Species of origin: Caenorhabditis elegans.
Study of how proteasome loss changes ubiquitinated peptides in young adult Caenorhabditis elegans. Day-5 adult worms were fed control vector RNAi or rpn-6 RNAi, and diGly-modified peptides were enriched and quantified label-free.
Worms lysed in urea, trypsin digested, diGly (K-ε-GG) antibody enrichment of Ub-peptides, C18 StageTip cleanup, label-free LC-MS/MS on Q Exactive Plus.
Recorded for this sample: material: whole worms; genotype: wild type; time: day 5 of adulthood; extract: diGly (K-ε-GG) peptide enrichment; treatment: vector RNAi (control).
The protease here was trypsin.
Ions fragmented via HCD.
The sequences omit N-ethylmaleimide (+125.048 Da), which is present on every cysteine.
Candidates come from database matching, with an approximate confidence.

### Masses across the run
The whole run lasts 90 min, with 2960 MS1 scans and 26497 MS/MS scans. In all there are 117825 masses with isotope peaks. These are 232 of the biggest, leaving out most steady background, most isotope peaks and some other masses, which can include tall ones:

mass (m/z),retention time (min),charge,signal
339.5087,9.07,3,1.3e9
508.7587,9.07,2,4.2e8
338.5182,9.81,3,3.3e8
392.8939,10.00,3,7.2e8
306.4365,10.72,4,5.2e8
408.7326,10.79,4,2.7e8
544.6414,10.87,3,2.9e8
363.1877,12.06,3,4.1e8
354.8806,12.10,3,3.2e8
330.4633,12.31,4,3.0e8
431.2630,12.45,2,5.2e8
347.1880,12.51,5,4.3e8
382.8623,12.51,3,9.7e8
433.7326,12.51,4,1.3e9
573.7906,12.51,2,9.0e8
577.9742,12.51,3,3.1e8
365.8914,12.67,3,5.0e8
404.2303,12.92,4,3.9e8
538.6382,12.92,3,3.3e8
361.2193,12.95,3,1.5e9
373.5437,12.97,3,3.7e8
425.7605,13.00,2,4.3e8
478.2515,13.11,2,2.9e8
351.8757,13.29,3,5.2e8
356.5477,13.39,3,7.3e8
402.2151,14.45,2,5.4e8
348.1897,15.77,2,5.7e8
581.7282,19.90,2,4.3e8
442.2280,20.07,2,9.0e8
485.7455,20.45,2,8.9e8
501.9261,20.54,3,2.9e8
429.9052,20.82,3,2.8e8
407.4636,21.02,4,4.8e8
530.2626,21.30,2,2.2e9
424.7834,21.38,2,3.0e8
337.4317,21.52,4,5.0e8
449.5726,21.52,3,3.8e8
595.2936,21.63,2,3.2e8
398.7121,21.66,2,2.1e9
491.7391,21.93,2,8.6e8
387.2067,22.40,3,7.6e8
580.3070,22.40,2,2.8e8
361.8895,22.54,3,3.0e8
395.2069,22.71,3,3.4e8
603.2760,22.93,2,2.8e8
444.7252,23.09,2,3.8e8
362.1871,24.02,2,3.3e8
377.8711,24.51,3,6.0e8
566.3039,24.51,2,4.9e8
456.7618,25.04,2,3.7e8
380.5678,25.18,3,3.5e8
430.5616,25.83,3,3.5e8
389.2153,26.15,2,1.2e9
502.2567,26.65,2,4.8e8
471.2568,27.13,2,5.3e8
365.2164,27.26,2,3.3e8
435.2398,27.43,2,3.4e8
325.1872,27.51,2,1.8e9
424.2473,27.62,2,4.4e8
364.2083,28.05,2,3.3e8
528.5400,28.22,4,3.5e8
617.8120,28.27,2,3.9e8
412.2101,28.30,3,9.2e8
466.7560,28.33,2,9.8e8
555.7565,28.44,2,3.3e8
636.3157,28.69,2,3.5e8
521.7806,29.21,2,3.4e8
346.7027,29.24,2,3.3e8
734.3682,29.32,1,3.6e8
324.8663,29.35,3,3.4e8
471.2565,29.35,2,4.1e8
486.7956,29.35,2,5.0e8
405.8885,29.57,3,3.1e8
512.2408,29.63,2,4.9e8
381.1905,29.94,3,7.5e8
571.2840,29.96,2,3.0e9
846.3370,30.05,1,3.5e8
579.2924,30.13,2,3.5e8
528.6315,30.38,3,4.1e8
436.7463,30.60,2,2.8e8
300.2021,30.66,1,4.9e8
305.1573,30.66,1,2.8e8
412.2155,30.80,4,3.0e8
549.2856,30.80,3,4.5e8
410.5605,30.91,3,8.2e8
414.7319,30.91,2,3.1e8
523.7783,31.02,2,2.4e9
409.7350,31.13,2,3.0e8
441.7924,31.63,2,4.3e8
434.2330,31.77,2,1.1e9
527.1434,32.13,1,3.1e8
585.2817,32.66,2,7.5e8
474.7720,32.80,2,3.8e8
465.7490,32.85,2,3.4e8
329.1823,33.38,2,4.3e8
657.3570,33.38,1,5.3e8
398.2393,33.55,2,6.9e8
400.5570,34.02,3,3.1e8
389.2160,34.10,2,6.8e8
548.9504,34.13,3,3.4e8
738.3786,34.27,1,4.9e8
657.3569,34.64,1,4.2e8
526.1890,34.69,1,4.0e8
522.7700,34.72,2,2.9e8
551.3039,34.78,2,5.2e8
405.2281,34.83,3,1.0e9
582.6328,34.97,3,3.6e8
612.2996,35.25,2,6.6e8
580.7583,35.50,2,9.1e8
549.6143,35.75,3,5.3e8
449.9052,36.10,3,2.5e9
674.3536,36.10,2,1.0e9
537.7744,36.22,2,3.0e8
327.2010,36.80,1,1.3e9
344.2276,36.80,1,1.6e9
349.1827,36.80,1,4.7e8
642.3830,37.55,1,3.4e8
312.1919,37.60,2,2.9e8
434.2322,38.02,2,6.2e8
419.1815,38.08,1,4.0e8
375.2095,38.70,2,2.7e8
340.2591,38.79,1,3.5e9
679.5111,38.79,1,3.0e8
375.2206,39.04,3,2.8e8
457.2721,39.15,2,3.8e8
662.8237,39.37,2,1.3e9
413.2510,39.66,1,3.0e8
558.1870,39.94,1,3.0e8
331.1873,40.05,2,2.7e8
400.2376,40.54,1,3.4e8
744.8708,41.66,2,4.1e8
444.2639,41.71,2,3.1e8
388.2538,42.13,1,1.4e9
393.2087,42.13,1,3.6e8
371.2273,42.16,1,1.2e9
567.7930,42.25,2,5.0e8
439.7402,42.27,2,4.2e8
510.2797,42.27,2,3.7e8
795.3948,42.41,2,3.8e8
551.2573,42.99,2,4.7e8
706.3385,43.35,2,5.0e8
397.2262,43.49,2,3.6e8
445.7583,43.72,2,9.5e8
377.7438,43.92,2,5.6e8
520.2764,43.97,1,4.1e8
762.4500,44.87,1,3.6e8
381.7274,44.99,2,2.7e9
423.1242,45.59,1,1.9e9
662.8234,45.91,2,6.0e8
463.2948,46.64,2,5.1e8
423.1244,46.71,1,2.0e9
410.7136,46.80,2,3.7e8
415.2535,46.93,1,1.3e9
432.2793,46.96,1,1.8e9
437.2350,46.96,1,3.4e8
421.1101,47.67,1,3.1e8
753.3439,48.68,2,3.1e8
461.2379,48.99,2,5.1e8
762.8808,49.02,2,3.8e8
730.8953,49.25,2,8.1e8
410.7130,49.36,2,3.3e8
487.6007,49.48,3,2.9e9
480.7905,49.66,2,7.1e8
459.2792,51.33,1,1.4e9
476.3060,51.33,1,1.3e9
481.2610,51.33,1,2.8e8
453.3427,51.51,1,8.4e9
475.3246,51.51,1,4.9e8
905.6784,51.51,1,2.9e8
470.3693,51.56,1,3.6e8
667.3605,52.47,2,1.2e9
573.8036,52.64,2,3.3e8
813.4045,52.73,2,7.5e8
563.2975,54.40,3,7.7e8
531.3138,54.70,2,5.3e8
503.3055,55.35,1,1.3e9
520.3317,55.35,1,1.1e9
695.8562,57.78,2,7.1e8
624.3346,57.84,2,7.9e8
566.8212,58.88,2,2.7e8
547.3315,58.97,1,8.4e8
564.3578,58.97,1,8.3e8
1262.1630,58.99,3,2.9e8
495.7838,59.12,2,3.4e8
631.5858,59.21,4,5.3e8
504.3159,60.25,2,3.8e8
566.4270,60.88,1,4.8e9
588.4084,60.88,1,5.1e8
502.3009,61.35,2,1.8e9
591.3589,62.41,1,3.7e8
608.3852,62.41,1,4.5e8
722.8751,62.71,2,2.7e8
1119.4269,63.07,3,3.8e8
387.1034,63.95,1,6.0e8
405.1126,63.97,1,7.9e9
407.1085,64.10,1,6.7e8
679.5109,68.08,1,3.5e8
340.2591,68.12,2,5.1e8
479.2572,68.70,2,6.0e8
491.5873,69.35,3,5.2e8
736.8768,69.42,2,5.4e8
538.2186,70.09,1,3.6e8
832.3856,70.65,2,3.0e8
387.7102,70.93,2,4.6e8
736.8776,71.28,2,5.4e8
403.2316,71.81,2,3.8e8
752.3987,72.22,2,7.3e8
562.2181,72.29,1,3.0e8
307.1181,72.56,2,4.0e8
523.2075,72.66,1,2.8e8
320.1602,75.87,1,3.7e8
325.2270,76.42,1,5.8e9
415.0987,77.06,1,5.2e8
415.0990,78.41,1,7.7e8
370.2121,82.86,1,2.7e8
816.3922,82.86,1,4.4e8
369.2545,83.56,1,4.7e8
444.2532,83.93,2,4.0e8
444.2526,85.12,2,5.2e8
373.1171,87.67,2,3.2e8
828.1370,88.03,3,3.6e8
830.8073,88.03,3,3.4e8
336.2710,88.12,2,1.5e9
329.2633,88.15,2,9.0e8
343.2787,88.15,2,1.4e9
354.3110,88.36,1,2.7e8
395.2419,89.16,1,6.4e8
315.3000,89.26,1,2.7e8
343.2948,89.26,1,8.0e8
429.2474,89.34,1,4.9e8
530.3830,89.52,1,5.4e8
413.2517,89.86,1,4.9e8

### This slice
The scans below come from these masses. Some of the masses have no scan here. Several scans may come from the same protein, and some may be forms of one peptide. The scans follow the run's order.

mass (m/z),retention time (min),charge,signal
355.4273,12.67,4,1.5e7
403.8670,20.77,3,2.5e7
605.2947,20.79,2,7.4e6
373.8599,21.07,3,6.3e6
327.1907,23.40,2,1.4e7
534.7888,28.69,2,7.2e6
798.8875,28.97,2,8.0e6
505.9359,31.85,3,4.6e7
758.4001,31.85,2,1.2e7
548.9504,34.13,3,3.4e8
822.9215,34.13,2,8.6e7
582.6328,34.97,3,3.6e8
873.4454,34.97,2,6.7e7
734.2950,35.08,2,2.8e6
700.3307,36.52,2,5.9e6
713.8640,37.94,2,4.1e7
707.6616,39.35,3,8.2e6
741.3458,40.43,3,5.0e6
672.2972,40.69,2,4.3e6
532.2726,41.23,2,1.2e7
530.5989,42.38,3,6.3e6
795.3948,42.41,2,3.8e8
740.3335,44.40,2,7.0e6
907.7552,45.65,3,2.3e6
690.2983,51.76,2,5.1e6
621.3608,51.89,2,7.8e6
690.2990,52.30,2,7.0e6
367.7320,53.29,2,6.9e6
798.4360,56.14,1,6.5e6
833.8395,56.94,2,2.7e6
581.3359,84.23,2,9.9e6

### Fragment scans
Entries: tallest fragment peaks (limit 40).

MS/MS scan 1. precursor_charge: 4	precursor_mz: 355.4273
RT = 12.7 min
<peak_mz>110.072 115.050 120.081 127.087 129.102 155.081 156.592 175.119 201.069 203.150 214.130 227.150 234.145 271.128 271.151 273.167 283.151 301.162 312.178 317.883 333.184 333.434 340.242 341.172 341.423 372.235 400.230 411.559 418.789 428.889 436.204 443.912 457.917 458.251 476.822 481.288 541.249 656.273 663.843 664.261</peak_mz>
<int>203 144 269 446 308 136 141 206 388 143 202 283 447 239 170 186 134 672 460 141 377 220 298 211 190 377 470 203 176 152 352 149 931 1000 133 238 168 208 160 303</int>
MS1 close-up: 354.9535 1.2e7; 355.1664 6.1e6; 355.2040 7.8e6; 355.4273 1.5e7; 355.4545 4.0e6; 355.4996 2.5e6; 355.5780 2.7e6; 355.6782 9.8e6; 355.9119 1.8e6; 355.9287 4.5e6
Best match: GPGGRPLQDGGDHR 0.90
Fragment assignments: 175.119 y1 | 312.178 y2 | 156.592 y2++ | 541.249 y5 | 271.128 y5++ | 656.273 y6 | 341.172 y13++++ | 155.081 b2 | 127.087 a2 | 110.072 immonium H | 341.423 y13++++ isotope

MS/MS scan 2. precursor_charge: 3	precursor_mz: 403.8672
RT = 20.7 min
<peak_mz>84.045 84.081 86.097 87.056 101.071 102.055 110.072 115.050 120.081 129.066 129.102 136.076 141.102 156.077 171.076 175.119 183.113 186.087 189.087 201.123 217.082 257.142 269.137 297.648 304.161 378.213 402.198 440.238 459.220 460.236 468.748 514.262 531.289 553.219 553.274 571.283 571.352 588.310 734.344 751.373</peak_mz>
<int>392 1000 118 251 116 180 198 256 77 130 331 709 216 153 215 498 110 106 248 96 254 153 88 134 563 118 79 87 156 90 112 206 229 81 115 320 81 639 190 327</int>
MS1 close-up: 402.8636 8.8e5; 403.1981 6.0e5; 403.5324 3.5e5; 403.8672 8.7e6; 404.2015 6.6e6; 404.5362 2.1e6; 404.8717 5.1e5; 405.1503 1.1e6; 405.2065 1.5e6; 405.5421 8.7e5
Best match: TDK(gg)YGQVER 0.99
Fragment assignments: 175.119 y1 | 304.161 y2 | 531.289 y4 | 588.310 y5 | 751.373 y6 | 217.082 b2 | 459.220 b3 | 514.262 y4-NH3 | 257.142 y4-H2O++ | 571.283 y5-NH3 | 734.344 y6-NH3 | 189.087 a2 | 186.087 int GQ | 84.045 immonium E-H2O | 101.071 immonium Q | 102.055 immonium E | 136.076 immonium Y

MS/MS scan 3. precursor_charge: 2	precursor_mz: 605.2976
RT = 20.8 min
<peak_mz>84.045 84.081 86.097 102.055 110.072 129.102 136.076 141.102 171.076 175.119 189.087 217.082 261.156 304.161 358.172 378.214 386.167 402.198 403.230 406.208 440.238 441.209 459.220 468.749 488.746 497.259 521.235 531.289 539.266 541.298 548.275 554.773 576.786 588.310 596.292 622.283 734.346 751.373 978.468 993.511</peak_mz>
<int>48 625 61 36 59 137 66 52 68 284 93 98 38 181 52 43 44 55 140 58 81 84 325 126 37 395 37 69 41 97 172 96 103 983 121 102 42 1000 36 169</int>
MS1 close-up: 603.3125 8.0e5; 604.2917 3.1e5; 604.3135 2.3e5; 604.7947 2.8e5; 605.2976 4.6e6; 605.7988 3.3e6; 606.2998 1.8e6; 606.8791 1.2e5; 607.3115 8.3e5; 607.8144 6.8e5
Same neutral mass as scan 2, in a different charge state and at about the same time. The peaks in common include scan 2's b2, b3, y1, y2, y4, y5 and y6.
Best match: TDK(gg)YGQVER 0.99
Fragment assignments: 175.119 y1 | 304.161 y2 | 403.230 y3 | 531.289 y4 | 588.310 y5 | 751.373 y6 | 993.511 y7 | 497.259 y7++ | 554.773 y8++ | 217.082 b2 | 459.220 b3 | 622.283 b4 | 734.346 y6-NH3 | 488.746 y7-NH3++ | 441.209 b3-H2O | 189.087 a2 | 596.292 precursor-H2O++ | 358.172 int DK(gg) | 378.214 int K(gg)Y-CO | 406.208 int K(gg)Y | 521.235 int DK(gg)Y | 84.045 immonium E-H2O | 102.055 immonium E | 136.076 immonium Y

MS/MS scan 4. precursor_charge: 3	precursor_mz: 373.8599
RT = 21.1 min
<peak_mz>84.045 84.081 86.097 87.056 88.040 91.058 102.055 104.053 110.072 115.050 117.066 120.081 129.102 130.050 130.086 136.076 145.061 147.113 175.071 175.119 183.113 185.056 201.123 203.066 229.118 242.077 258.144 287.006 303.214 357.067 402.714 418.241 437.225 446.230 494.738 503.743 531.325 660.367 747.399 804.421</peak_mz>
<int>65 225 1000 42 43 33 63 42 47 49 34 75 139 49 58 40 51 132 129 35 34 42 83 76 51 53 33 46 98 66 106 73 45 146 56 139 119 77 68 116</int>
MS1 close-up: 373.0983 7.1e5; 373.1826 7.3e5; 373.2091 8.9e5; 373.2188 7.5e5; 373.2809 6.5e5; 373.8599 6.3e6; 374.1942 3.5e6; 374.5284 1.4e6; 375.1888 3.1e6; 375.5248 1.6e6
Best match: IDSGSEIDRK 0.99
Fragment assignments: 147.113 y1 | 303.214 y2 | 418.241 y3 | 531.325 y4 | 660.367 y5 | 747.399 y6 | 804.421 y7 | 402.714 y7++ | 446.230 y8++ | 503.743 y9++ | 229.118 b2 | 129.102 y1-H2O | 130.086 y1-NH3 | 437.225 y8-H2O++ | 494.738 y9-H2O++ | 201.123 a2 | 117.066 int SG-CO | 145.061 int SG | 175.071 int DS-CO | 185.056 int DS-H2O | 203.066 int DS | 84.045 immonium E-H2O | 84.081 immonium K-NH3 | 86.097 immonium L/I | 88.040 immonium D | 102.055 immonium E

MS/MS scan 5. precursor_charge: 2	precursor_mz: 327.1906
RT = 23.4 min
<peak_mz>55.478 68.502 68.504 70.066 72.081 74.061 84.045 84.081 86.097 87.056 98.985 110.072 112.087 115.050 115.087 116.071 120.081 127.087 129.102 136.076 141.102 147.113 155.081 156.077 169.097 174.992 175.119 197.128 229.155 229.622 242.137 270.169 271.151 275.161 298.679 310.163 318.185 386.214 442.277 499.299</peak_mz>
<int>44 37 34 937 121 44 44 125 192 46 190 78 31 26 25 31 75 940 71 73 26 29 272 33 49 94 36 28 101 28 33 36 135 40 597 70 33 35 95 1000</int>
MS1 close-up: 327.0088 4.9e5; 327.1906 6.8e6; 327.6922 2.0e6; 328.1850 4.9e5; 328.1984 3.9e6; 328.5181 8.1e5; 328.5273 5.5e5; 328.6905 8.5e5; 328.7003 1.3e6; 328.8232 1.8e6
Best match: GPGGRPL 0.75; alternatively GPGGPLR 0.10; alternatively GPGPLGR 0.10
Another sequence also explains some of the peaks.
Fragment assignments, taking the likeliest candidate: 229.155 y2 | 442.277 y4 | 499.299 y5 | 298.679 y6++ | 155.081 b2 | 127.087 a2 | 318.185 precursor-H2O++ | 87.056 int GG-CO | 115.050 int GG | 271.151 int GGR | 70.066 immonium P | 86.097 immonium L/I | 112.087 immonium R-NH3

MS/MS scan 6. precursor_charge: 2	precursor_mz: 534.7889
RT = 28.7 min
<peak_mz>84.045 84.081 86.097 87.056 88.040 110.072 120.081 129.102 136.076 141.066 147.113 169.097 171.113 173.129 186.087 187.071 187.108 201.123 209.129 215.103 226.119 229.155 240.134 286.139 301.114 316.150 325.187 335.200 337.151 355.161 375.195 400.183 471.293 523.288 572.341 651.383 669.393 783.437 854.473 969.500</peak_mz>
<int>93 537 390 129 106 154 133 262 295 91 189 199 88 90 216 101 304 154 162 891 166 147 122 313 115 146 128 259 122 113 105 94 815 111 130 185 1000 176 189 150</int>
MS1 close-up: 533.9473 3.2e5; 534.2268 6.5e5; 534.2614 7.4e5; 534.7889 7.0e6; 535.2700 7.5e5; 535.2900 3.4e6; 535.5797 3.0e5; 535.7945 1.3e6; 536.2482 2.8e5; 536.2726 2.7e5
Best match: VDANPTPQVK 0.99
Fragment assignments: 147.113 y1 | 471.293 y4 | 572.341 y5 | 669.393 y6 | 335.200 y6++ | 783.437 y7 | 854.473 y8 | 969.500 y9 | 215.103 b2 | 286.139 b3 | 400.183 b4 | 129.102 y1-H2O | 229.155 y2-NH3 | 651.383 y6-H2O | 187.108 a2 | 186.087 int AN | 187.071 int DA | 226.119 int PQ | 301.114 int DAN | 325.187 int PQV | 523.288 int PTPQV | 84.045 immonium Q-NH3 | 84.081 immonium K-NH3 | 87.056 immonium N | 88.040 immonium D

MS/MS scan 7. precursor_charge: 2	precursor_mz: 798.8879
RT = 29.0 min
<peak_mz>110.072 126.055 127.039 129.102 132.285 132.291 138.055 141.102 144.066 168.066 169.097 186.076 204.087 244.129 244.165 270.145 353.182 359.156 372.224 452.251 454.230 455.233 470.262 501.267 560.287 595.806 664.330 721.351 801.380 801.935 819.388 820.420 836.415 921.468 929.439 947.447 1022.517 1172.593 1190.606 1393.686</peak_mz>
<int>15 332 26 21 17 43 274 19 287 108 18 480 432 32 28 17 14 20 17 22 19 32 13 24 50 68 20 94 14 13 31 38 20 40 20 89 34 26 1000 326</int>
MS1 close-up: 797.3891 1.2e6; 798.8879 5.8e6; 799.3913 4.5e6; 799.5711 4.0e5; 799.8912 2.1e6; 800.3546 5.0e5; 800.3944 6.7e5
Best match: APTTVGYEQPK with O-linked sugar of composition HexNAc2 (+406.159 Da) (unlocalised) 0.90
Fragment assignments: 244.165 y2 | 372.224 y3 | 501.267 y4 | 664.330 y5 | 721.351 y6 | 820.420 y7 | 921.468 y8 | 1022.517 y9 | 560.287 y10++ | 169.097 b2 | 270.145 b3 | 470.262 b5 | 819.388 b8 | 947.447 b9 | 129.102 y1-H2O | 353.182 b4-H2O | 452.251 b5-H2O | 801.380 b8-H2O | 929.439 b9-H2O | 141.102 a2 | 138.055 HexNAc fragment | 144.066 HexNAc fragment | 168.066 HexNAc-2H2O | 186.076 HexNAc-H2O | 204.087 HexNAc | 595.806 Y0++ | 1190.606 Y0 | 1393.686 Y1

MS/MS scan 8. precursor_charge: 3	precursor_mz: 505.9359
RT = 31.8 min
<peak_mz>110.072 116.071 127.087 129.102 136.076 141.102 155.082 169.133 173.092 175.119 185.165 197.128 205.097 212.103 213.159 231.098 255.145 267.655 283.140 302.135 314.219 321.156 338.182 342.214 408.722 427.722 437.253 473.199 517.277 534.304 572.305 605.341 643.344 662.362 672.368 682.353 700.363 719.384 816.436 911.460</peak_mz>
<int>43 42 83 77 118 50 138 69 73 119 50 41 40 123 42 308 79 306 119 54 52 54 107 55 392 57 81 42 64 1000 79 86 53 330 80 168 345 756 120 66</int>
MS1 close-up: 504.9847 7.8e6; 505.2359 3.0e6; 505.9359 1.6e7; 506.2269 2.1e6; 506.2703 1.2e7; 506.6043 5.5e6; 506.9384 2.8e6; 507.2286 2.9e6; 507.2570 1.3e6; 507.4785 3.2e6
Best match: K(gg)VTEAGPGGAPVYR 0.99
Fragment assignments: 175.119 y1 | 338.182 y2 | 437.253 y3 | 534.304 y4 | 267.655 y4++ | 605.341 y5 | 662.362 y6 | 719.384 y7 | 816.436 y8 | 408.722 y8++ | 342.214 b2 | 572.305 b4 | 643.344 b5 | 700.363 b6 | 427.722 b8++ | 911.460 b9 | 321.156 y2-NH3 | 517.277 y4-NH3 | 682.353 b6-H2O | 314.219 a2 | 672.368 a6 | 127.087 int GP-CO | 155.082 int GP | 169.133 int PV-CO | 197.128 int PV | 212.103 int GPG | 231.098 int TE | 283.140 int AGPG | 302.135 int TEA | 136.076 immonium Y

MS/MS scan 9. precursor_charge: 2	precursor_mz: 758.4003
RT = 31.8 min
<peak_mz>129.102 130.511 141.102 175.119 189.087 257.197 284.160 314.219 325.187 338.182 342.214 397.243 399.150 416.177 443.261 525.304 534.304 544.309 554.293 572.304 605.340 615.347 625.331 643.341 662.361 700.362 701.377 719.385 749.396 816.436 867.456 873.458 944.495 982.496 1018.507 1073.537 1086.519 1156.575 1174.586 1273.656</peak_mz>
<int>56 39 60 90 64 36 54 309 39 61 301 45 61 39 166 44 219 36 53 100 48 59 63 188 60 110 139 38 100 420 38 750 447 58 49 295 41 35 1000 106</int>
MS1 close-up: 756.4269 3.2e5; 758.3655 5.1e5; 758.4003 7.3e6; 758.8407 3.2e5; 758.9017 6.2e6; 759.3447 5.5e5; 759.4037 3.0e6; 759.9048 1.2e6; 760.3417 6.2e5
The same neutral mass as scan 8, at another charge and at about the same time. The peaks in common include that scan's b6, y1, y2, y4, y5, y6, y7 and y8.
Best match: K(gg)VTEAGPGGAPVYR 0.99
Fragment assignments: 175.119 y1 | 338.182 y2 | 534.304 y4 | 605.340 y5 | 662.361 y6 | 719.385 y7 | 816.436 y8 | 873.458 y9 | 944.495 y10 | 1073.537 y11 | 1174.586 y12 | 1273.656 y13 | 342.214 b2 | 443.261 b3 | 572.304 b4 | 643.341 b5 | 700.362 b6 | 982.496 b10 | 1156.575 y12-H2O | 325.187 b2-NH3 | 554.293 b4-H2O | 625.331 b5-H2O | 314.219 a2 | 544.309 a4 | 615.347 a5 | 749.396 precursor-H2O++

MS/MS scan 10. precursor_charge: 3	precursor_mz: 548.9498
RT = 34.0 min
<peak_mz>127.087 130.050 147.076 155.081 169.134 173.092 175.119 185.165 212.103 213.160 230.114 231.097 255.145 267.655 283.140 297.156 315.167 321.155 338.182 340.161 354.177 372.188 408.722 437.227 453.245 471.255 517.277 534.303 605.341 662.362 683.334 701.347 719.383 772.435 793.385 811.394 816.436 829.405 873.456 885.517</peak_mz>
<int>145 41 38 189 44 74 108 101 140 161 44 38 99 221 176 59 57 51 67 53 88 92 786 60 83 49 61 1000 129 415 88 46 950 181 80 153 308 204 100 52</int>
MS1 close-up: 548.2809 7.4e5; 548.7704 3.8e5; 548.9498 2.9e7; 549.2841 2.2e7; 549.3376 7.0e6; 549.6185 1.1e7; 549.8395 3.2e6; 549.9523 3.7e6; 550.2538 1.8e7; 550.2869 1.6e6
Compared with scan 9, the neutral mass is about 129.04 Da heavier. The peaks in common include that scan's y1, y2, y4, y5, y6, y7, y8 and y9. Moved by the same mass: that scan's b2 to 471.255 (b3 here), b4 to 701.347 (b5 here), b6 to 829.405 (b7 here).
Best match: EK(gg)VTEAGPGGAPVYR 0.99
Fragment assignments: 175.119 y1 | 338.182 y2 | 534.303 y4 | 267.655 y4++ | 605.341 y5 | 662.362 y6 | 719.383 y7 | 816.436 y8 | 408.722 y8++ | 873.456 y9 | 437.227 y9++ | 372.188 b2 | 471.255 b3 | 701.347 b5 | 829.405 b7 | 321.155 y2-NH3 | 517.277 y4-NH3 | 354.177 b2-H2O | 453.245 b3-H2O | 683.334 b5-H2O | 811.394 b7-H2O | 127.087 int GP-CO | 155.081 int GP | 212.103 int GPG | 231.097 int TE | 283.140 int AGPG

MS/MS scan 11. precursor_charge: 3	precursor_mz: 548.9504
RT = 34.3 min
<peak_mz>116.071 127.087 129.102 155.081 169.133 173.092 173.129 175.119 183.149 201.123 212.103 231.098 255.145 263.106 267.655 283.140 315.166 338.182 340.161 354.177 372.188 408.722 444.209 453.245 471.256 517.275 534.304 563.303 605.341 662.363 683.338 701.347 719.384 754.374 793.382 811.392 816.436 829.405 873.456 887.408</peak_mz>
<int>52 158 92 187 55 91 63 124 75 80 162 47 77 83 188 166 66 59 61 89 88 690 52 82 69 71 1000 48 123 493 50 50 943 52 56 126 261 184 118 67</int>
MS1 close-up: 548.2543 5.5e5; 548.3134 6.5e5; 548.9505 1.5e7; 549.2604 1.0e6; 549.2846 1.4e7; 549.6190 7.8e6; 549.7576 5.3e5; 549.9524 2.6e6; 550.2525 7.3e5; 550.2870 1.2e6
The same precursor as scan 10 and at about the same time. The peaks in common include scan 10's y4, y4++, y5, y6, y7, y8, y8++ and y9.
Best match: EK(gg)VTEAGPGGAPVYR 0.99
Fragment assignments: 175.119 y1 | 338.182 y2 | 534.304 y4 | 267.655 y4++ | 605.341 y5 | 662.363 y6 | 719.384 y7 | 816.436 y8 | 408.722 y8++ | 873.456 y9 | 372.188 b2 | 471.256 b3 | 701.347 b5 | 829.405 b7 | 517.275 y4-NH3 | 354.177 b2-H2O | 453.245 b3-H2O | 683.338 b5-H2O | 754.374 b6-H2O | 811.392 b7-H2O | 127.087 int GP-CO | 155.081 int GP | 173.129 int VT-CO | 201.123 int VT | 212.103 int GPG | 231.098 int TE | 283.140 int AGPG

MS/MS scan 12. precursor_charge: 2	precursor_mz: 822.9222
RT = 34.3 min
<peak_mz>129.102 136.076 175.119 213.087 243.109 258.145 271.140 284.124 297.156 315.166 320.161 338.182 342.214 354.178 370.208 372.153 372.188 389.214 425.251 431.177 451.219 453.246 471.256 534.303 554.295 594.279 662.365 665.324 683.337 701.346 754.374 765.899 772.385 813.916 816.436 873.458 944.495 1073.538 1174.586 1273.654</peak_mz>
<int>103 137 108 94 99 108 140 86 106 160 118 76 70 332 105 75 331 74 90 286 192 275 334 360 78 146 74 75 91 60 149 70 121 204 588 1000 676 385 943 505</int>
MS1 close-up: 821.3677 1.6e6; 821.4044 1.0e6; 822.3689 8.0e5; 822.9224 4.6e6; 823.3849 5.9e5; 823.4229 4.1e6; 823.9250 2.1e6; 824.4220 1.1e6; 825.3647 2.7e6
The same neutral mass as scan 11, at another charge and at about the same time. The peaks in common include scan 11's b3, b5, y1, y2, y4, y6, y8 and y9.
Best match: EK(gg)VTEAGPGGAPVYR 0.99
Fragment assignments: 175.119 y1 | 338.182 y2 | 534.303 y4 | 662.365 y6 | 816.436 y8 | 873.458 y9 | 944.495 y10 | 1073.538 y11 | 1174.586 y12 | 1273.654 y13 | 372.188 b2 | 471.256 b3 | 701.346 b5 | 772.385 b6 | 354.178 b2-H2O | 453.246 b3-H2O | 554.295 b4-H2O | 683.337 b5-H2O | 754.374 b6-H2O | 813.916 precursor-H2O++ | 342.214 int K(gg)V | 136.076 immonium Y

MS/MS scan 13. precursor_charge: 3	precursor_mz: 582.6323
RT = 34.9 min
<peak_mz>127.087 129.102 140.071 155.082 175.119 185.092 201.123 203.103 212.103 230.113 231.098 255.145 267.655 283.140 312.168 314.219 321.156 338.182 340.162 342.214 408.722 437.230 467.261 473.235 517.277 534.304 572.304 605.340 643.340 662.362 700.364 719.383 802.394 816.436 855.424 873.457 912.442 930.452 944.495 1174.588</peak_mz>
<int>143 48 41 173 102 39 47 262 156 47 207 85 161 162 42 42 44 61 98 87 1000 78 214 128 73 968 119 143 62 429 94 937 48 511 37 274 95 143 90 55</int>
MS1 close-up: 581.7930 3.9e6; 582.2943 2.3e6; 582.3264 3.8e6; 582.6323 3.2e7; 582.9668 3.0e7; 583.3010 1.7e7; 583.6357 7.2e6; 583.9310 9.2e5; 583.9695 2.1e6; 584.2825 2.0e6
Compared with scan 12, this peptide measures about 101.05 Da heavier. Recurring here: that scan's y1, y2, y4, y6, y8, y9, y10 and y12. Moved by the same mass: that scan's b2 to 473.235 (b3 here), b3 to 572.304 (b4 here), b5 to 802.394 (b6 here).
Best match: TEK(gg)VTEAGPGGAPVYR 0.99
Fragment assignments: 175.119 y1 | 338.182 y2 | 534.304 y4 | 267.655 y4++ | 605.340 y5 | 662.362 y6 | 719.383 y7 | 816.436 y8 | 408.722 y8++ | 873.457 y9 | 437.230 y9++ | 944.495 y10 | 1174.588 y12 | 231.098 b2 | 473.235 b3 | 572.304 b4 | 802.394 b6 | 930.452 b8 | 321.156 y2-NH3 | 517.277 y4-NH3 | 855.424 b7-H2O | 912.442 b8-H2O | 203.103 a2 | 127.087 int GP-CO | 155.082 int GP | 201.123 int VT | 212.103 int GPG | 283.140 int AGPG | 314.219 int K(gg)V-CO | 342.214 int K(gg)V

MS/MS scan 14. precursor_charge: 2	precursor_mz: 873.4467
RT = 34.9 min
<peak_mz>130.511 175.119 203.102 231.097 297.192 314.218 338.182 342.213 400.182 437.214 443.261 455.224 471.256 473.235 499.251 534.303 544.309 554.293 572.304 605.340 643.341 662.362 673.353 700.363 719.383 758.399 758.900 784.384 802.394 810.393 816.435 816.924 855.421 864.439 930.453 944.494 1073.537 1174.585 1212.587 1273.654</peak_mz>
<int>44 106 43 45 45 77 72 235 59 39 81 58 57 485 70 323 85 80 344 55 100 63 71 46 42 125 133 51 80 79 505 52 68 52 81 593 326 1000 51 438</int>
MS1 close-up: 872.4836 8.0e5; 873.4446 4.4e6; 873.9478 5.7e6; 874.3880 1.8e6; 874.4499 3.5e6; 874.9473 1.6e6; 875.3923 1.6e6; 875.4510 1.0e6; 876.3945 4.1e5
The same neutral mass as scan 13, in a different charge state and at about the same time. The peaks in common include scan 13's y2, y4, y5, y6, y7, y8, y10 and y12.
Best match: TEK(gg)VTEAGPGGAPVYR 0.99
Fragment assignments: 175.119 y1 | 338.182 y2 | 534.303 y4 | 605.340 y5 | 662.362 y6 | 719.383 y7 | 816.435 y8 | 944.494 y10 | 1073.537 y11 | 1174.585 y12 | 1273.654 y13 | 758.399 y14++ | 231.097 b2 | 473.235 b3 | 572.304 b4 | 673.353 b5 | 802.394 b6 | 930.453 b8 | 1212.587 b12 | 455.224 b3-H2O | 554.293 b4-H2O | 784.384 b6-H2O | 855.421 b7-H2O | 203.102 a2 | 544.309 a4 | 864.439 precursor-H2O++ | 314.218 int K(gg)V-CO | 342.213 int K(gg)V | 443.261 int K(gg)VT | 471.256 int EK(gg)V | 758.900 y14++ isotope

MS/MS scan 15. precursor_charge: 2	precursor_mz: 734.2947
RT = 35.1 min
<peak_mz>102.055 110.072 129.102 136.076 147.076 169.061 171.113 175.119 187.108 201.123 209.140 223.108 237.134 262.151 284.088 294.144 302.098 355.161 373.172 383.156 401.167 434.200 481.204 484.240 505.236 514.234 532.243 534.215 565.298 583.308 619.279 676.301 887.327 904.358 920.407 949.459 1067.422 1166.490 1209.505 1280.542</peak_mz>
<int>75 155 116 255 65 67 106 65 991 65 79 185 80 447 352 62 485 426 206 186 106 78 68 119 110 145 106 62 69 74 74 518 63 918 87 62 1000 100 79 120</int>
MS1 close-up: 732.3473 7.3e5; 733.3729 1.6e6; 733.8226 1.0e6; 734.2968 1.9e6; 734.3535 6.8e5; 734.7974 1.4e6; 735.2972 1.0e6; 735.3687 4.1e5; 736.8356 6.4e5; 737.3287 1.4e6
Best match: EGDVYCGNAGDSR 0.99
Fragment assignments: 175.119 y1 | 262.151 y2 | 434.200 y4 | 505.236 y5 | 619.279 y6 | 676.301 y7 | 904.358 y8 | 1067.422 y9 | 534.215 y9++ | 1166.490 y10 | 302.098 b3 | 401.167 b4 | 887.327 y8-NH3 | 169.061 b2-H2O | 284.088 b3-H2O | 383.156 b4-H2O | 102.055 a1 | 373.172 a4 | 136.076 immonium Y

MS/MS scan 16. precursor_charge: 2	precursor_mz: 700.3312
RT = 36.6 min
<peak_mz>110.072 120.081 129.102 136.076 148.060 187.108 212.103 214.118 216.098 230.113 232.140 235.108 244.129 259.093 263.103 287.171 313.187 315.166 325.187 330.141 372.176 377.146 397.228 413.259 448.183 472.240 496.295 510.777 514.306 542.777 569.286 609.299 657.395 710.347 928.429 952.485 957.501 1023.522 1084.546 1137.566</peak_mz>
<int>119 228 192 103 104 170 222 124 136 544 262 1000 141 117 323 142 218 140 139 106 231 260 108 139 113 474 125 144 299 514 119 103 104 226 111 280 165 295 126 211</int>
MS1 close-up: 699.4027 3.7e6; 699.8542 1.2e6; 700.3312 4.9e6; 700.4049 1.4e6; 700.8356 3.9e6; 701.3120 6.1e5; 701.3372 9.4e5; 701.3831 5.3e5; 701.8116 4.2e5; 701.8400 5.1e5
Best match: DFNAK(gg)THPNIE 0.99
Fragment assignments: 148.060 y1 | 472.240 y4 | 609.299 y5 | 710.347 y6 | 952.485 y7 | 1023.522 y8 | 1137.566 y9 | 569.286 y9++ | 263.103 b2 | 377.146 b3 | 448.183 b4 | 928.429 b7 | 235.108 a2 | 212.103 int PN | 325.187 int PNI | 110.072 immonium H | 120.081 immonium F

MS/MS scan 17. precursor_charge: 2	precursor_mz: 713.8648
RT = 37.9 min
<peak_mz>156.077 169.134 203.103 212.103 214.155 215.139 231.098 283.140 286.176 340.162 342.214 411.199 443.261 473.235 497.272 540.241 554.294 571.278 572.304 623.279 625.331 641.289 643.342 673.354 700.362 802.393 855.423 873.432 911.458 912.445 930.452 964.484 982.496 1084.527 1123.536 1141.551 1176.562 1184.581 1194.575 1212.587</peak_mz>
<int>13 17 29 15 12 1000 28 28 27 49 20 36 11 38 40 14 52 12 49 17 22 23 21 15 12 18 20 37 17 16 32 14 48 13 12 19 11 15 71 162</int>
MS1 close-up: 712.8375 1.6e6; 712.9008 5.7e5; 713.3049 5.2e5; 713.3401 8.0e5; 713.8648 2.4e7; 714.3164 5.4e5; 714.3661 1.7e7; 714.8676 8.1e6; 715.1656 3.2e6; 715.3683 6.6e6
Compared with scan 13, this peptide measures about 319.16 Da lighter. Recurring here: scan 13's b2, b3, b4, b6 and b8. Moved by the same mass: that scan's y4 to 215.139 (y2 here), y5 to 286.176 (y3 here), y8 to 497.272 (y6 here), y9 to 554.294 (y7 here), y10 to 625.331 (y8 here).
Best match: TEK(gg)VTEAGPGGAPV 0.99
Fragment assignments: 215.139 y2 | 286.176 y3 | 497.272 y6 | 554.294 y7 | 625.331 y8 | 855.423 y10 | 231.098 b2 | 473.235 b3 | 572.304 b4 | 673.354 b5 | 802.393 b6 | 873.432 b7 | 930.452 b8 | 1084.527 b10 | 1141.551 b11 | 571.278 b11++ | 1212.587 b12 | 912.445 b8-H2O | 1123.536 b11-H2O | 1194.575 b12-H2O | 203.103 a2 | 212.103 int GPG | 283.140 int AGPG | 342.214 int K(gg)V | 443.261 int K(gg)VT

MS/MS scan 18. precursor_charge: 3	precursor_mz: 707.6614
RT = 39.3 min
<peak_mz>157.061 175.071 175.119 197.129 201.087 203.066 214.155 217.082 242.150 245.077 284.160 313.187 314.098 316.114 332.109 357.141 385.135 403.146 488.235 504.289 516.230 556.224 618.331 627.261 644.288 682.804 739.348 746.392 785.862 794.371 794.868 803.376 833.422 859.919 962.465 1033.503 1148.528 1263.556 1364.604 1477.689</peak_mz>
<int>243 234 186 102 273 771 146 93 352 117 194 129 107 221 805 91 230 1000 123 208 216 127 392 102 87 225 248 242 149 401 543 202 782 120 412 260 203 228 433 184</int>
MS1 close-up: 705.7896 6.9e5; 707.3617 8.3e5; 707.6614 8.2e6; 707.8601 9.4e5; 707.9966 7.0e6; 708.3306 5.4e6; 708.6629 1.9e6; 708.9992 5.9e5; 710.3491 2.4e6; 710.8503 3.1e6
Best match: SDEAIQLTDDAESQNSK(gg)R 0.99
Fragment assignments: 175.119 y1 | 504.289 y3 | 618.331 y4 | 746.392 y5 | 833.422 y6 | 962.465 y7 | 1033.503 y8 | 1148.528 y9 | 1263.556 y10 | 1364.604 y11 | 682.804 y11++ | 1477.689 y12 | 739.348 y12++ | 803.376 y13++ | 859.919 y14++ | 203.066 b2 | 332.109 b3 | 403.146 b4 | 516.230 b5 | 644.288 b6 | 794.371 y13-H2O++ | 794.868 y13-NH3++ | 314.098 b3-H2O | 385.135 b4-H2O | 627.261 b6-NH3 | 175.071 a2 | 488.235 a5 | 201.087 int EA | 214.155 int IQ-CO | 217.082 int TD | 242.150 int IQ | 245.077 int DE | 313.187 int AIQ | 316.114 int DEA

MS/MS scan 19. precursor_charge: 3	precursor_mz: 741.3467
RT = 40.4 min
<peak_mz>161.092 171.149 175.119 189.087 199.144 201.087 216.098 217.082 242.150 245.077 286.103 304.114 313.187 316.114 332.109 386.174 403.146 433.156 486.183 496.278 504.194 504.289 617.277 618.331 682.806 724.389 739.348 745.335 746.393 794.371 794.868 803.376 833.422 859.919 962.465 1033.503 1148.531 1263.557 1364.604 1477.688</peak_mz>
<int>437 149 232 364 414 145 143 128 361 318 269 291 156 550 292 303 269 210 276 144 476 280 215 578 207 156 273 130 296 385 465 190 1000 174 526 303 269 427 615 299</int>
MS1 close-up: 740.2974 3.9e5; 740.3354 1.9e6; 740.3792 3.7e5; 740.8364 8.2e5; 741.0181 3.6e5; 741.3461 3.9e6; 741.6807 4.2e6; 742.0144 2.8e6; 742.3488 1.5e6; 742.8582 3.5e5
Against scan 18, this peptide measures about 101.06 Da heavier. Recurring here: scan 18's y9, y10, y11, y11++, y12, y12++, y13++ and y14++. Shifted by that mass: scan 18's b2 to 304.114 (b3 here), b3 to 433.156 (b4 here), b4 to 504.194 (b5 here), b5 to 617.277 (b6 here), b6 to 745.335 (b7 here).
Best match: TSDEAIQLTDDAESQNSK(gg)R 0.99
Fragment assignments: 175.119 y1 | 504.289 y3 | 618.331 y4 | 746.393 y5 | 833.422 y6 | 962.465 y7 | 1033.503 y8 | 1148.531 y9 | 1263.557 y10 | 1364.604 y11 | 682.806 y11++ | 1477.688 y12 | 739.348 y12++ | 803.376 y13++ | 859.919 y14++ | 189.087 b2 | 304.114 b3 | 433.156 b4 | 504.194 b5 | 617.277 b6 | 745.335 b7 | 794.371 y13-H2O++ | 794.868 y13-NH3++ | 286.103 b3-H2O | 486.183 b5-H2O | 161.092 a2 | 201.087 int EA | 216.098 int SQ | 217.082 int TD | 242.150 int IQ | 245.077 int DE | 313.187 int AIQ | 316.114 int DEA | 332.109 int SDE | 403.146 int SDEA

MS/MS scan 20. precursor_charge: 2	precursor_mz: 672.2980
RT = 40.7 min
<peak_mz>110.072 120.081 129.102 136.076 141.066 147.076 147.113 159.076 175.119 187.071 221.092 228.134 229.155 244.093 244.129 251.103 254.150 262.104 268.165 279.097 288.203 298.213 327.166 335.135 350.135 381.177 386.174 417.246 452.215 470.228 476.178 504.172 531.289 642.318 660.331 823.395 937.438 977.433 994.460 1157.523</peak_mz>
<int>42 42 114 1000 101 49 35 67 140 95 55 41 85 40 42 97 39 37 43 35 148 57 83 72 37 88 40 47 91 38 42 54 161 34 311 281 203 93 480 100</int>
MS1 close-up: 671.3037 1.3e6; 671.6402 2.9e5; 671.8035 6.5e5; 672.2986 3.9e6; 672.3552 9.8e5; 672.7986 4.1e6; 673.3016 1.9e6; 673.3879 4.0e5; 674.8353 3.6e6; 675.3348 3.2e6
Best match: ADYGNYENEIR 0.99
Fragment assignments: 175.119 y1 | 288.203 y2 | 417.246 y3 | 531.289 y4 | 660.331 y5 | 823.395 y6 | 937.438 y7 | 994.460 y8 | 1157.523 y9 | 187.071 b2 | 350.135 b3 | 642.318 y5-H2O | 977.433 y8-NH3 | 504.172 b5-NH3 | 159.076 a2 | 221.092 int YG | 244.093 int EN | 251.103 int DY-CO | 279.097 int DY | 335.135 int YGN | 136.076 immonium Y

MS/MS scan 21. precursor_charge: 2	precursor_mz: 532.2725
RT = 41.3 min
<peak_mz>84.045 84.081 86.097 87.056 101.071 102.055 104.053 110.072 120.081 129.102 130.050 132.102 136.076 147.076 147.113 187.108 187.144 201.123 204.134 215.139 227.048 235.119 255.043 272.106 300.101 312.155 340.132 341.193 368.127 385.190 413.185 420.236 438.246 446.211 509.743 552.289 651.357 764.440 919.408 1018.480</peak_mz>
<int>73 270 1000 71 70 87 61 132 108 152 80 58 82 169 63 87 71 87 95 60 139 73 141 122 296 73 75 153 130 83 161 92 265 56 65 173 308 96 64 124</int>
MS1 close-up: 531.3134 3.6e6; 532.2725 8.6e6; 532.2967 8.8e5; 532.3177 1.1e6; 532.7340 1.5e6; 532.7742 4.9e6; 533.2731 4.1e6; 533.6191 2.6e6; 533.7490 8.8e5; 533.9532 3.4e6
Best match: CAIVNPHGK 0.99
Fragment assignments: 147.113 y1 | 204.134 y2 | 341.193 y3 | 438.246 y4 | 552.289 y5 | 651.357 y6 | 764.440 y7 | 300.101 b2 | 413.185 b3 | 129.102 y1-H2O | 187.108 y2-NH3 | 420.236 y4-H2O | 272.106 a2 | 385.190 a3 | 235.119 int PH | 84.081 immonium K-NH3 | 86.097 immonium L/I | 87.056 immonium N | 110.072 immonium H

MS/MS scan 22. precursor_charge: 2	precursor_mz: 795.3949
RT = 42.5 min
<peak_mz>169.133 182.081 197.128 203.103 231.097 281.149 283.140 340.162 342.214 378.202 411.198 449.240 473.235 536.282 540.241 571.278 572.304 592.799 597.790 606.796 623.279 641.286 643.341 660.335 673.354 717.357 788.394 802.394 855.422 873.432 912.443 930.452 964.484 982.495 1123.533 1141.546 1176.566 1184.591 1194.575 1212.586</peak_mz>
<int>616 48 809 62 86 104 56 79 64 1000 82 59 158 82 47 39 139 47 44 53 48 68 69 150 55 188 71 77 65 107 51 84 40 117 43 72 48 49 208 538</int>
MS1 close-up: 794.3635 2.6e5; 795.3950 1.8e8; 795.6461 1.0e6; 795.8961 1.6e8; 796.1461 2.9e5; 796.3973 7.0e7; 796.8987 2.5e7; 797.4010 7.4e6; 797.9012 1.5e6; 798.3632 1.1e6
Against scan 13, the neutral mass is about 156.10 Da lighter. Recurring here: that scan's b2, b3, b4, b6 and b8. Moved by the same mass: that scan's y2 to 182.081 (y1 here), y4 to 378.202 (y3 here), y5 to 449.240 (y4 here), y8 to 660.335 (y7 here), y9 to 717.357 (y8 here).
Best match: TEK(gg)VTEAGPGGAPVY 0.99
Fragment assignments: 182.081 y1 | 281.149 y2 | 378.202 y3 | 449.240 y4 | 660.335 y7 | 717.357 y8 | 788.394 y9 | 231.097 b2 | 473.235 b3 | 572.304 b4 | 673.354 b5 | 802.394 b6 | 873.432 b7 | 930.452 b8 | 1141.546 b11 | 571.278 b11++ | 1212.586 b12 | 606.796 b12++ | 855.422 b7-H2O | 912.443 b8-H2O | 1123.533 b11-H2O | 1194.575 b12-H2O | 597.790 b12-H2O++ | 203.103 a2 | 1184.591 a12 | 169.133 int PV-CO | 197.128 int PV | 283.140 int AGPG | 342.214 int K(gg)V

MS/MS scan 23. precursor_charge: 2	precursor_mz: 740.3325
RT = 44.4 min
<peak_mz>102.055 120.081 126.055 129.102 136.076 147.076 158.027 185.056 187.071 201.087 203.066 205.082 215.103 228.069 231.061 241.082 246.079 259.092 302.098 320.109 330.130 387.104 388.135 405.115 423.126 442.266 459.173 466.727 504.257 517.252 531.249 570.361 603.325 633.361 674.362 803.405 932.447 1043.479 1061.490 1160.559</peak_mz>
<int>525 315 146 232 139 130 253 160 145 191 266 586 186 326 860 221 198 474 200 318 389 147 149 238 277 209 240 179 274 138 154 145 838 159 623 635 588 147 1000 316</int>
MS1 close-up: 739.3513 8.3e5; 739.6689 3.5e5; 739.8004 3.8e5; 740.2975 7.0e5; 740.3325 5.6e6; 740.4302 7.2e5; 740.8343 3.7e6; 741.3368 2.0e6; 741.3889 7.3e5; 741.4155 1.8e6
Best match: K(gg)GGFVAEEEVDDA 0.99
Fragment assignments: 205.082 y2 | 320.109 y3 | 504.257 b4 | 603.325 b5 | 674.362 b6 | 803.405 b7 | 932.447 b8 | 466.727 b8++ | 1061.490 b9 | 531.249 b9++ | 1160.559 b10 | 187.071 y2-H2O | 302.098 y3-H2O | 1043.479 b9-H2O | 201.087 int AE | 203.066 int DD-CO | 215.103 int VD | 231.061 int DD | 241.082 int EE-H2O | 259.092 int EE | 330.130 int AEE | 388.135 int EEE | 459.173 int AEEE | 102.055 immonium E | 120.081 immonium F

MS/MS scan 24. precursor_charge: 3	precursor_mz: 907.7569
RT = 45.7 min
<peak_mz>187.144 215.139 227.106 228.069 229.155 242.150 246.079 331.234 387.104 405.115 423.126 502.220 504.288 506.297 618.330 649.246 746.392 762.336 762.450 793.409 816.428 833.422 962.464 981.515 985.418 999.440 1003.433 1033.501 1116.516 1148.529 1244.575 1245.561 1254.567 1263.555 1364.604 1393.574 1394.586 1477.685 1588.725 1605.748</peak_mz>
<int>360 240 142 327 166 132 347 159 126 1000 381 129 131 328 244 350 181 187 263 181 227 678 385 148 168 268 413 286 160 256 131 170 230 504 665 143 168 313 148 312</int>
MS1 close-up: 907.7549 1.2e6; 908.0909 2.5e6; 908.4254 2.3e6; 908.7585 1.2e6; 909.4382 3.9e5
Against scan 19, the neutral mass is about 499.23 Da heavier. Recurring here: that scan's y5, y6, y7, y8, y9, y10, y11 and y12. Shifted by that mass: that scan's b5 to 1003.433 (b11 here), b6 to 1116.516 (b12 here), b7 to 1244.575 (b13 here).
Best match: ITGGGNTSDEAIQLTDDAESQNSK(gg)R 0.99
Fragment assignments: 504.288 y3 | 618.330 y4 | 746.392 y5 | 833.422 y6 | 962.464 y7 | 1033.501 y8 | 1148.529 y9 | 1263.555 y10 | 1364.604 y11 | 1477.685 y12 | 1605.748 y13 | 215.139 b2 | 1003.433 b11 | 1116.516 b12 | 1244.575 b13 | 1588.725 y13-NH3 | 985.418 b11-H2O | 187.144 a2 | 242.150 int IQ

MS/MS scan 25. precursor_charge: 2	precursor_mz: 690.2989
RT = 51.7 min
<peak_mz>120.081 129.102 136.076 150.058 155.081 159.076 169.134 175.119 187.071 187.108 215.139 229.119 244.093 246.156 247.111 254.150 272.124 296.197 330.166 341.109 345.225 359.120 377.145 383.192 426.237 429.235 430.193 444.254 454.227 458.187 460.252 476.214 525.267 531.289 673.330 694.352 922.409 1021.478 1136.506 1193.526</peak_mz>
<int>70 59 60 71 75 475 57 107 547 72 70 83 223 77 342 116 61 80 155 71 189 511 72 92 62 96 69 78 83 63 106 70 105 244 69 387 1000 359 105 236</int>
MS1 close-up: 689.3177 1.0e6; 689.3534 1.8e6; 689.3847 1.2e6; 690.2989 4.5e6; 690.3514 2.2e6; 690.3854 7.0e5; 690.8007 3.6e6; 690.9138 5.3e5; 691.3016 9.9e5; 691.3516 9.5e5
Best match: DAGDVCYADVAR 0.99
Fragment assignments: 175.119 y1 | 246.156 y2 | 345.225 y3 | 460.252 y4 | 531.289 y5 | 694.352 y6 | 922.409 y7 | 1021.478 y8 | 1136.506 y9 | 1193.526 y10 | 187.071 b2 | 244.093 b3 | 359.120 b4 | 458.187 b5 | 341.109 b4-H2O | 159.076 a2 | 430.193 a5 | 272.124 int GDV | 136.076 immonium Y

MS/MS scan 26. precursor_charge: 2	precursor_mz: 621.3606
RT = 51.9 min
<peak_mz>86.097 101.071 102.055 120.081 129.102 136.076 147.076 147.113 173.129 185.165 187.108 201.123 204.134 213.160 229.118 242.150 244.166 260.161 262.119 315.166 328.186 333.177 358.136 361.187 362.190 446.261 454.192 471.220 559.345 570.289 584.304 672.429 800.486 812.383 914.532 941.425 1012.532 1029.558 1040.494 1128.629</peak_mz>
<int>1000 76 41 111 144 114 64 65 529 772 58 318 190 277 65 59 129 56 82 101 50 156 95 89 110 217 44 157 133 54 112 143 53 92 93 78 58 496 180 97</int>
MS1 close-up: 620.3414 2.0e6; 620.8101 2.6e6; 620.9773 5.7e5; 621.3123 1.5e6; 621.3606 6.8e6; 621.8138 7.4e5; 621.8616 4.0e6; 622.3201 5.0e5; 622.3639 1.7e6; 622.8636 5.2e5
Best match: IVDNQLIIEGK 0.99
Fragment assignments: 147.113 y1 | 204.134 y2 | 333.177 y3 | 446.261 y4 | 559.345 y5 | 672.429 y6 | 800.486 y7 | 914.532 y8 | 1029.558 y9 | 1128.629 y10 | 213.160 b2 | 328.186 b3 | 570.289 b5 | 129.102 y1-H2O | 187.108 y2-NH3 | 315.166 y3-H2O | 1012.532 y9-NH3 | 185.165 a2 | 242.150 int QL | 358.136 int DNQ | 471.220 int DNQL | 86.097 immonium L/I | 101.071 immonium Q | 102.055 immonium E

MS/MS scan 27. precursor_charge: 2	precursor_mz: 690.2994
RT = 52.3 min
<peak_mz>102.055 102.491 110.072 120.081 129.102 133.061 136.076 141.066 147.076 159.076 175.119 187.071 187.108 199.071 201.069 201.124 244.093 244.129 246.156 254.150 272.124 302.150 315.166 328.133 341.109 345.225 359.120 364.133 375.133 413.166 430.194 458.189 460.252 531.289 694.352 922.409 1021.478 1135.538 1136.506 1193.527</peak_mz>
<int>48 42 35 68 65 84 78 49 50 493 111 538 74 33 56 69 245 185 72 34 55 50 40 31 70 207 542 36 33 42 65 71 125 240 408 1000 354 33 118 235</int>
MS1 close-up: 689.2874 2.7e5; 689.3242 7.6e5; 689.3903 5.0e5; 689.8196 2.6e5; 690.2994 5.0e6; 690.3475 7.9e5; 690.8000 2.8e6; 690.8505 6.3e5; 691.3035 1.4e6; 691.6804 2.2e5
Same precursor as scan 25. Recurring here: scan 25's y3, y4, y5, y6, y7, y8, y9 and y10.
Best match: DAGDVCYADVAR 0.99
Fragment assignments: 175.119 y1 | 246.156 y2 | 345.225 y3 | 460.252 y4 | 531.289 y5 | 694.352 y6 | 922.409 y7 | 1021.478 y8 | 1136.506 y9 | 1193.527 y10 | 187.071 b2 | 244.093 b3 | 359.120 b4 | 458.189 b5 | 341.109 b4-H2O | 159.076 a2 | 430.194 a5 | 272.124 int GDV | 328.133 int VC | 136.076 immonium Y

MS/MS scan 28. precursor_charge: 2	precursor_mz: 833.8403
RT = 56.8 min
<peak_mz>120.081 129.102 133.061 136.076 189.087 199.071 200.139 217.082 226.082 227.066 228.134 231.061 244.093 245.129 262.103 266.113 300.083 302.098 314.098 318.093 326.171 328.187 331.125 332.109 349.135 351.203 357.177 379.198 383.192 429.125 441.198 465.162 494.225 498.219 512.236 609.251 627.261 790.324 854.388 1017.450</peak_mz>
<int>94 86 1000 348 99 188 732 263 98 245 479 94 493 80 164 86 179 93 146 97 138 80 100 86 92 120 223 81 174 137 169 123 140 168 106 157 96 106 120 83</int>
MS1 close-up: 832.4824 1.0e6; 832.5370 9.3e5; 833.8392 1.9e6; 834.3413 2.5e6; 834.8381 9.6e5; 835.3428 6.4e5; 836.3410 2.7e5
Best match: NIEGPLDDYADDSEN 0.99
Fragment assignments: 133.061 y1 | 262.103 y2 | 349.135 y3 | 228.134 b2 | 357.177 b3 | 854.388 b8 | 1017.450 b9 | 244.093 y2-H2O | 331.125 y3-H2O | 332.109 y3-NH3 | 494.225 b5-NH3 | 200.139 a2 | 189.087 int SE-CO | 199.071 int SE-H2O | 217.082 int SE | 231.061 int DD | 300.083 int DDS-H2O | 302.098 int ADD | 318.093 int DDS | 326.171 int PLD | 383.192 int GPLD | 441.198 int PLDD | 465.162 int DDYA | 136.076 immonium Y

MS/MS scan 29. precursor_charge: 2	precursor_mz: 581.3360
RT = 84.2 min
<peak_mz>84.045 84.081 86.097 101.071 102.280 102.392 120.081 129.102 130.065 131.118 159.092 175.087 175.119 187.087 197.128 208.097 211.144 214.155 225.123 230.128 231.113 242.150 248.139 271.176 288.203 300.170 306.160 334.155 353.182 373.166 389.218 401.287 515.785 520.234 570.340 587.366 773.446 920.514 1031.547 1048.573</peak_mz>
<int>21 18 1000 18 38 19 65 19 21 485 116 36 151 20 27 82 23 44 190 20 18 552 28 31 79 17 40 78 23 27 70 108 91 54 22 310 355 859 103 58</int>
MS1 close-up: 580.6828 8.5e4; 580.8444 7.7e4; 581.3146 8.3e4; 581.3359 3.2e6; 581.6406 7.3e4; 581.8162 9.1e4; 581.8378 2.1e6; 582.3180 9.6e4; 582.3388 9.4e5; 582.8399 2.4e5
Best match: LQFWWILR 0.90
Fragment assignments: 175.119 y1 | 288.203 y2 | 401.287 y3 | 587.366 y4 | 773.446 y5 | 920.514 y6 | 1048.573 y7 | 242.150 b2 | 389.218 b3 | 271.176 y2-NH3 | 570.340 y4-NH3 | 1031.547 y7-NH3 | 225.123 b2-NH3 | 214.155 a2 | 300.170 int WI | 306.160 int FW-CO | 334.155 int FW | 373.166 int WW | 520.234 int FWW | 84.045 immonium Q-NH3 | 86.097 immonium L/I | 101.071 immonium Q | 120.081 immonium F | 159.092 immonium W

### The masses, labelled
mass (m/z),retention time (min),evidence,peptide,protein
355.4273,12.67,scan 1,GPGGRPLQDGGDHR,rsp-3
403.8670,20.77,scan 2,TDK(gg)YGQVER,hsp-17
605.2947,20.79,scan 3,TDK(gg)YGQVER,hsp-17
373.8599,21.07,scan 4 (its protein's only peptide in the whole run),IDSGSEIDRK,ddo-3 (rests on one peptide)
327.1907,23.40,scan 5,GPGGRPL (uncertain),"rsp-3, if the peptide is right"
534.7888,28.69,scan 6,VDANPTPQVK,dim-1
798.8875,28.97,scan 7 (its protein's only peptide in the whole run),"APTTVGYEQPK and O-linked sugar of composition HexNAc2 (+406.159 Da), position not fixed by the fragments",C39D10.7 (rests on one peptide)
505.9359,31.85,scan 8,K(gg)VTEAGPGGAPVYR,rps-10
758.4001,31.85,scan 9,K(gg)VTEAGPGGAPVYR,rps-10
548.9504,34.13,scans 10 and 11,EK(gg)VTEAGPGGAPVYR,rps-10
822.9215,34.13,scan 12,EK(gg)VTEAGPGGAPVYR,rps-10
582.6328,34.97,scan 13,TEK(gg)VTEAGPGGAPVYR,rps-10
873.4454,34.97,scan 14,TEK(gg)VTEAGPGGAPVYR,rps-10
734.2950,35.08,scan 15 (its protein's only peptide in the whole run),EGDVYCGNAGDSR,ppm-2 (rests on one peptide)
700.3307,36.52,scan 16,DFNAK(gg)THPNIE,rps-10
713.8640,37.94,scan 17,TEK(gg)VTEAGPGGAPV,rps-10
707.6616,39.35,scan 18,SDEAIQLTDDAESQNSK(gg)R,Serine incorporator 1 (H2KZT9)
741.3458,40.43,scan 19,TSDEAIQLTDDAESQNSK(gg)R,Serine incorporator 1 (H2KZT9)
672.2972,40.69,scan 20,ADYGNYENEIR,DUF19 domain-containing protein (Q22562)
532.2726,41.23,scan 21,CAIVNPHGK,dim-1
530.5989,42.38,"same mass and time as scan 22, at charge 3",TEK(gg)VTEAGPGGAPVY,rps-10
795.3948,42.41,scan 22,TEK(gg)VTEAGPGGAPVY,rps-10
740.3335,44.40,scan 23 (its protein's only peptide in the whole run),K(gg)GGFVAEEEVDDA,PHB domain-containing protein (Q22065) (rests on one peptide)
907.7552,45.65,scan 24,ITGGGNTSDEAIQLTDDAESQNSK(gg)R,Serine incorporator 1 (H2KZT9)
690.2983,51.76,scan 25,DAGDVCYADVAR,rsp-3
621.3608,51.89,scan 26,IVDNQLIIEGK,hsp-17
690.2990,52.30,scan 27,DAGDVCYADVAR,rsp-3
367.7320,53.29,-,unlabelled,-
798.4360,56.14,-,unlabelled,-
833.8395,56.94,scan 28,NIEGPLDDYADDSEN,dim-1
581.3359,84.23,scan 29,LQFWWILR,Retinoid-inducible serine carboxypeptidase (G5EDP0)

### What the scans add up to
- Scans 1, 25 and 27: 2 peptides of Probable splicing factor, arginine/serine-rich 3 (rsp-3, Q9NEW6). These scans cover residues 88-101 and 145-156 of its 258 residues. Scan 5 may belong here too.
- Scans 2, 3 and 26: 2 peptides of SHSP domain-containing protein (hsp-17, Q20660). These scans cover residues 75-85 and 90-98 of its 149 residues.
- Scans 6, 21 and 28: 3 peptides of Disorganized muscle protein 1 (dim-1, Q18066). These scans cover residues 345-354, 399-407 and 626-640 of its 640 residues.
- Scans 8, 9, 10, 11, 12, 13, 14, 16, 17 and 22: 6 peptides of Plectin/eS10 N-terminal domain-containing protein (rps-10, O01869). These scans cover residues 26-36 and 123-138 of its 149 residues.
- Scans 18, 19 and 24: 3 peptides of Serine incorporator 1 (CELE_Y57E12AL.1, H2KZT9). These scans cover residues 349-373 of its 453 residues.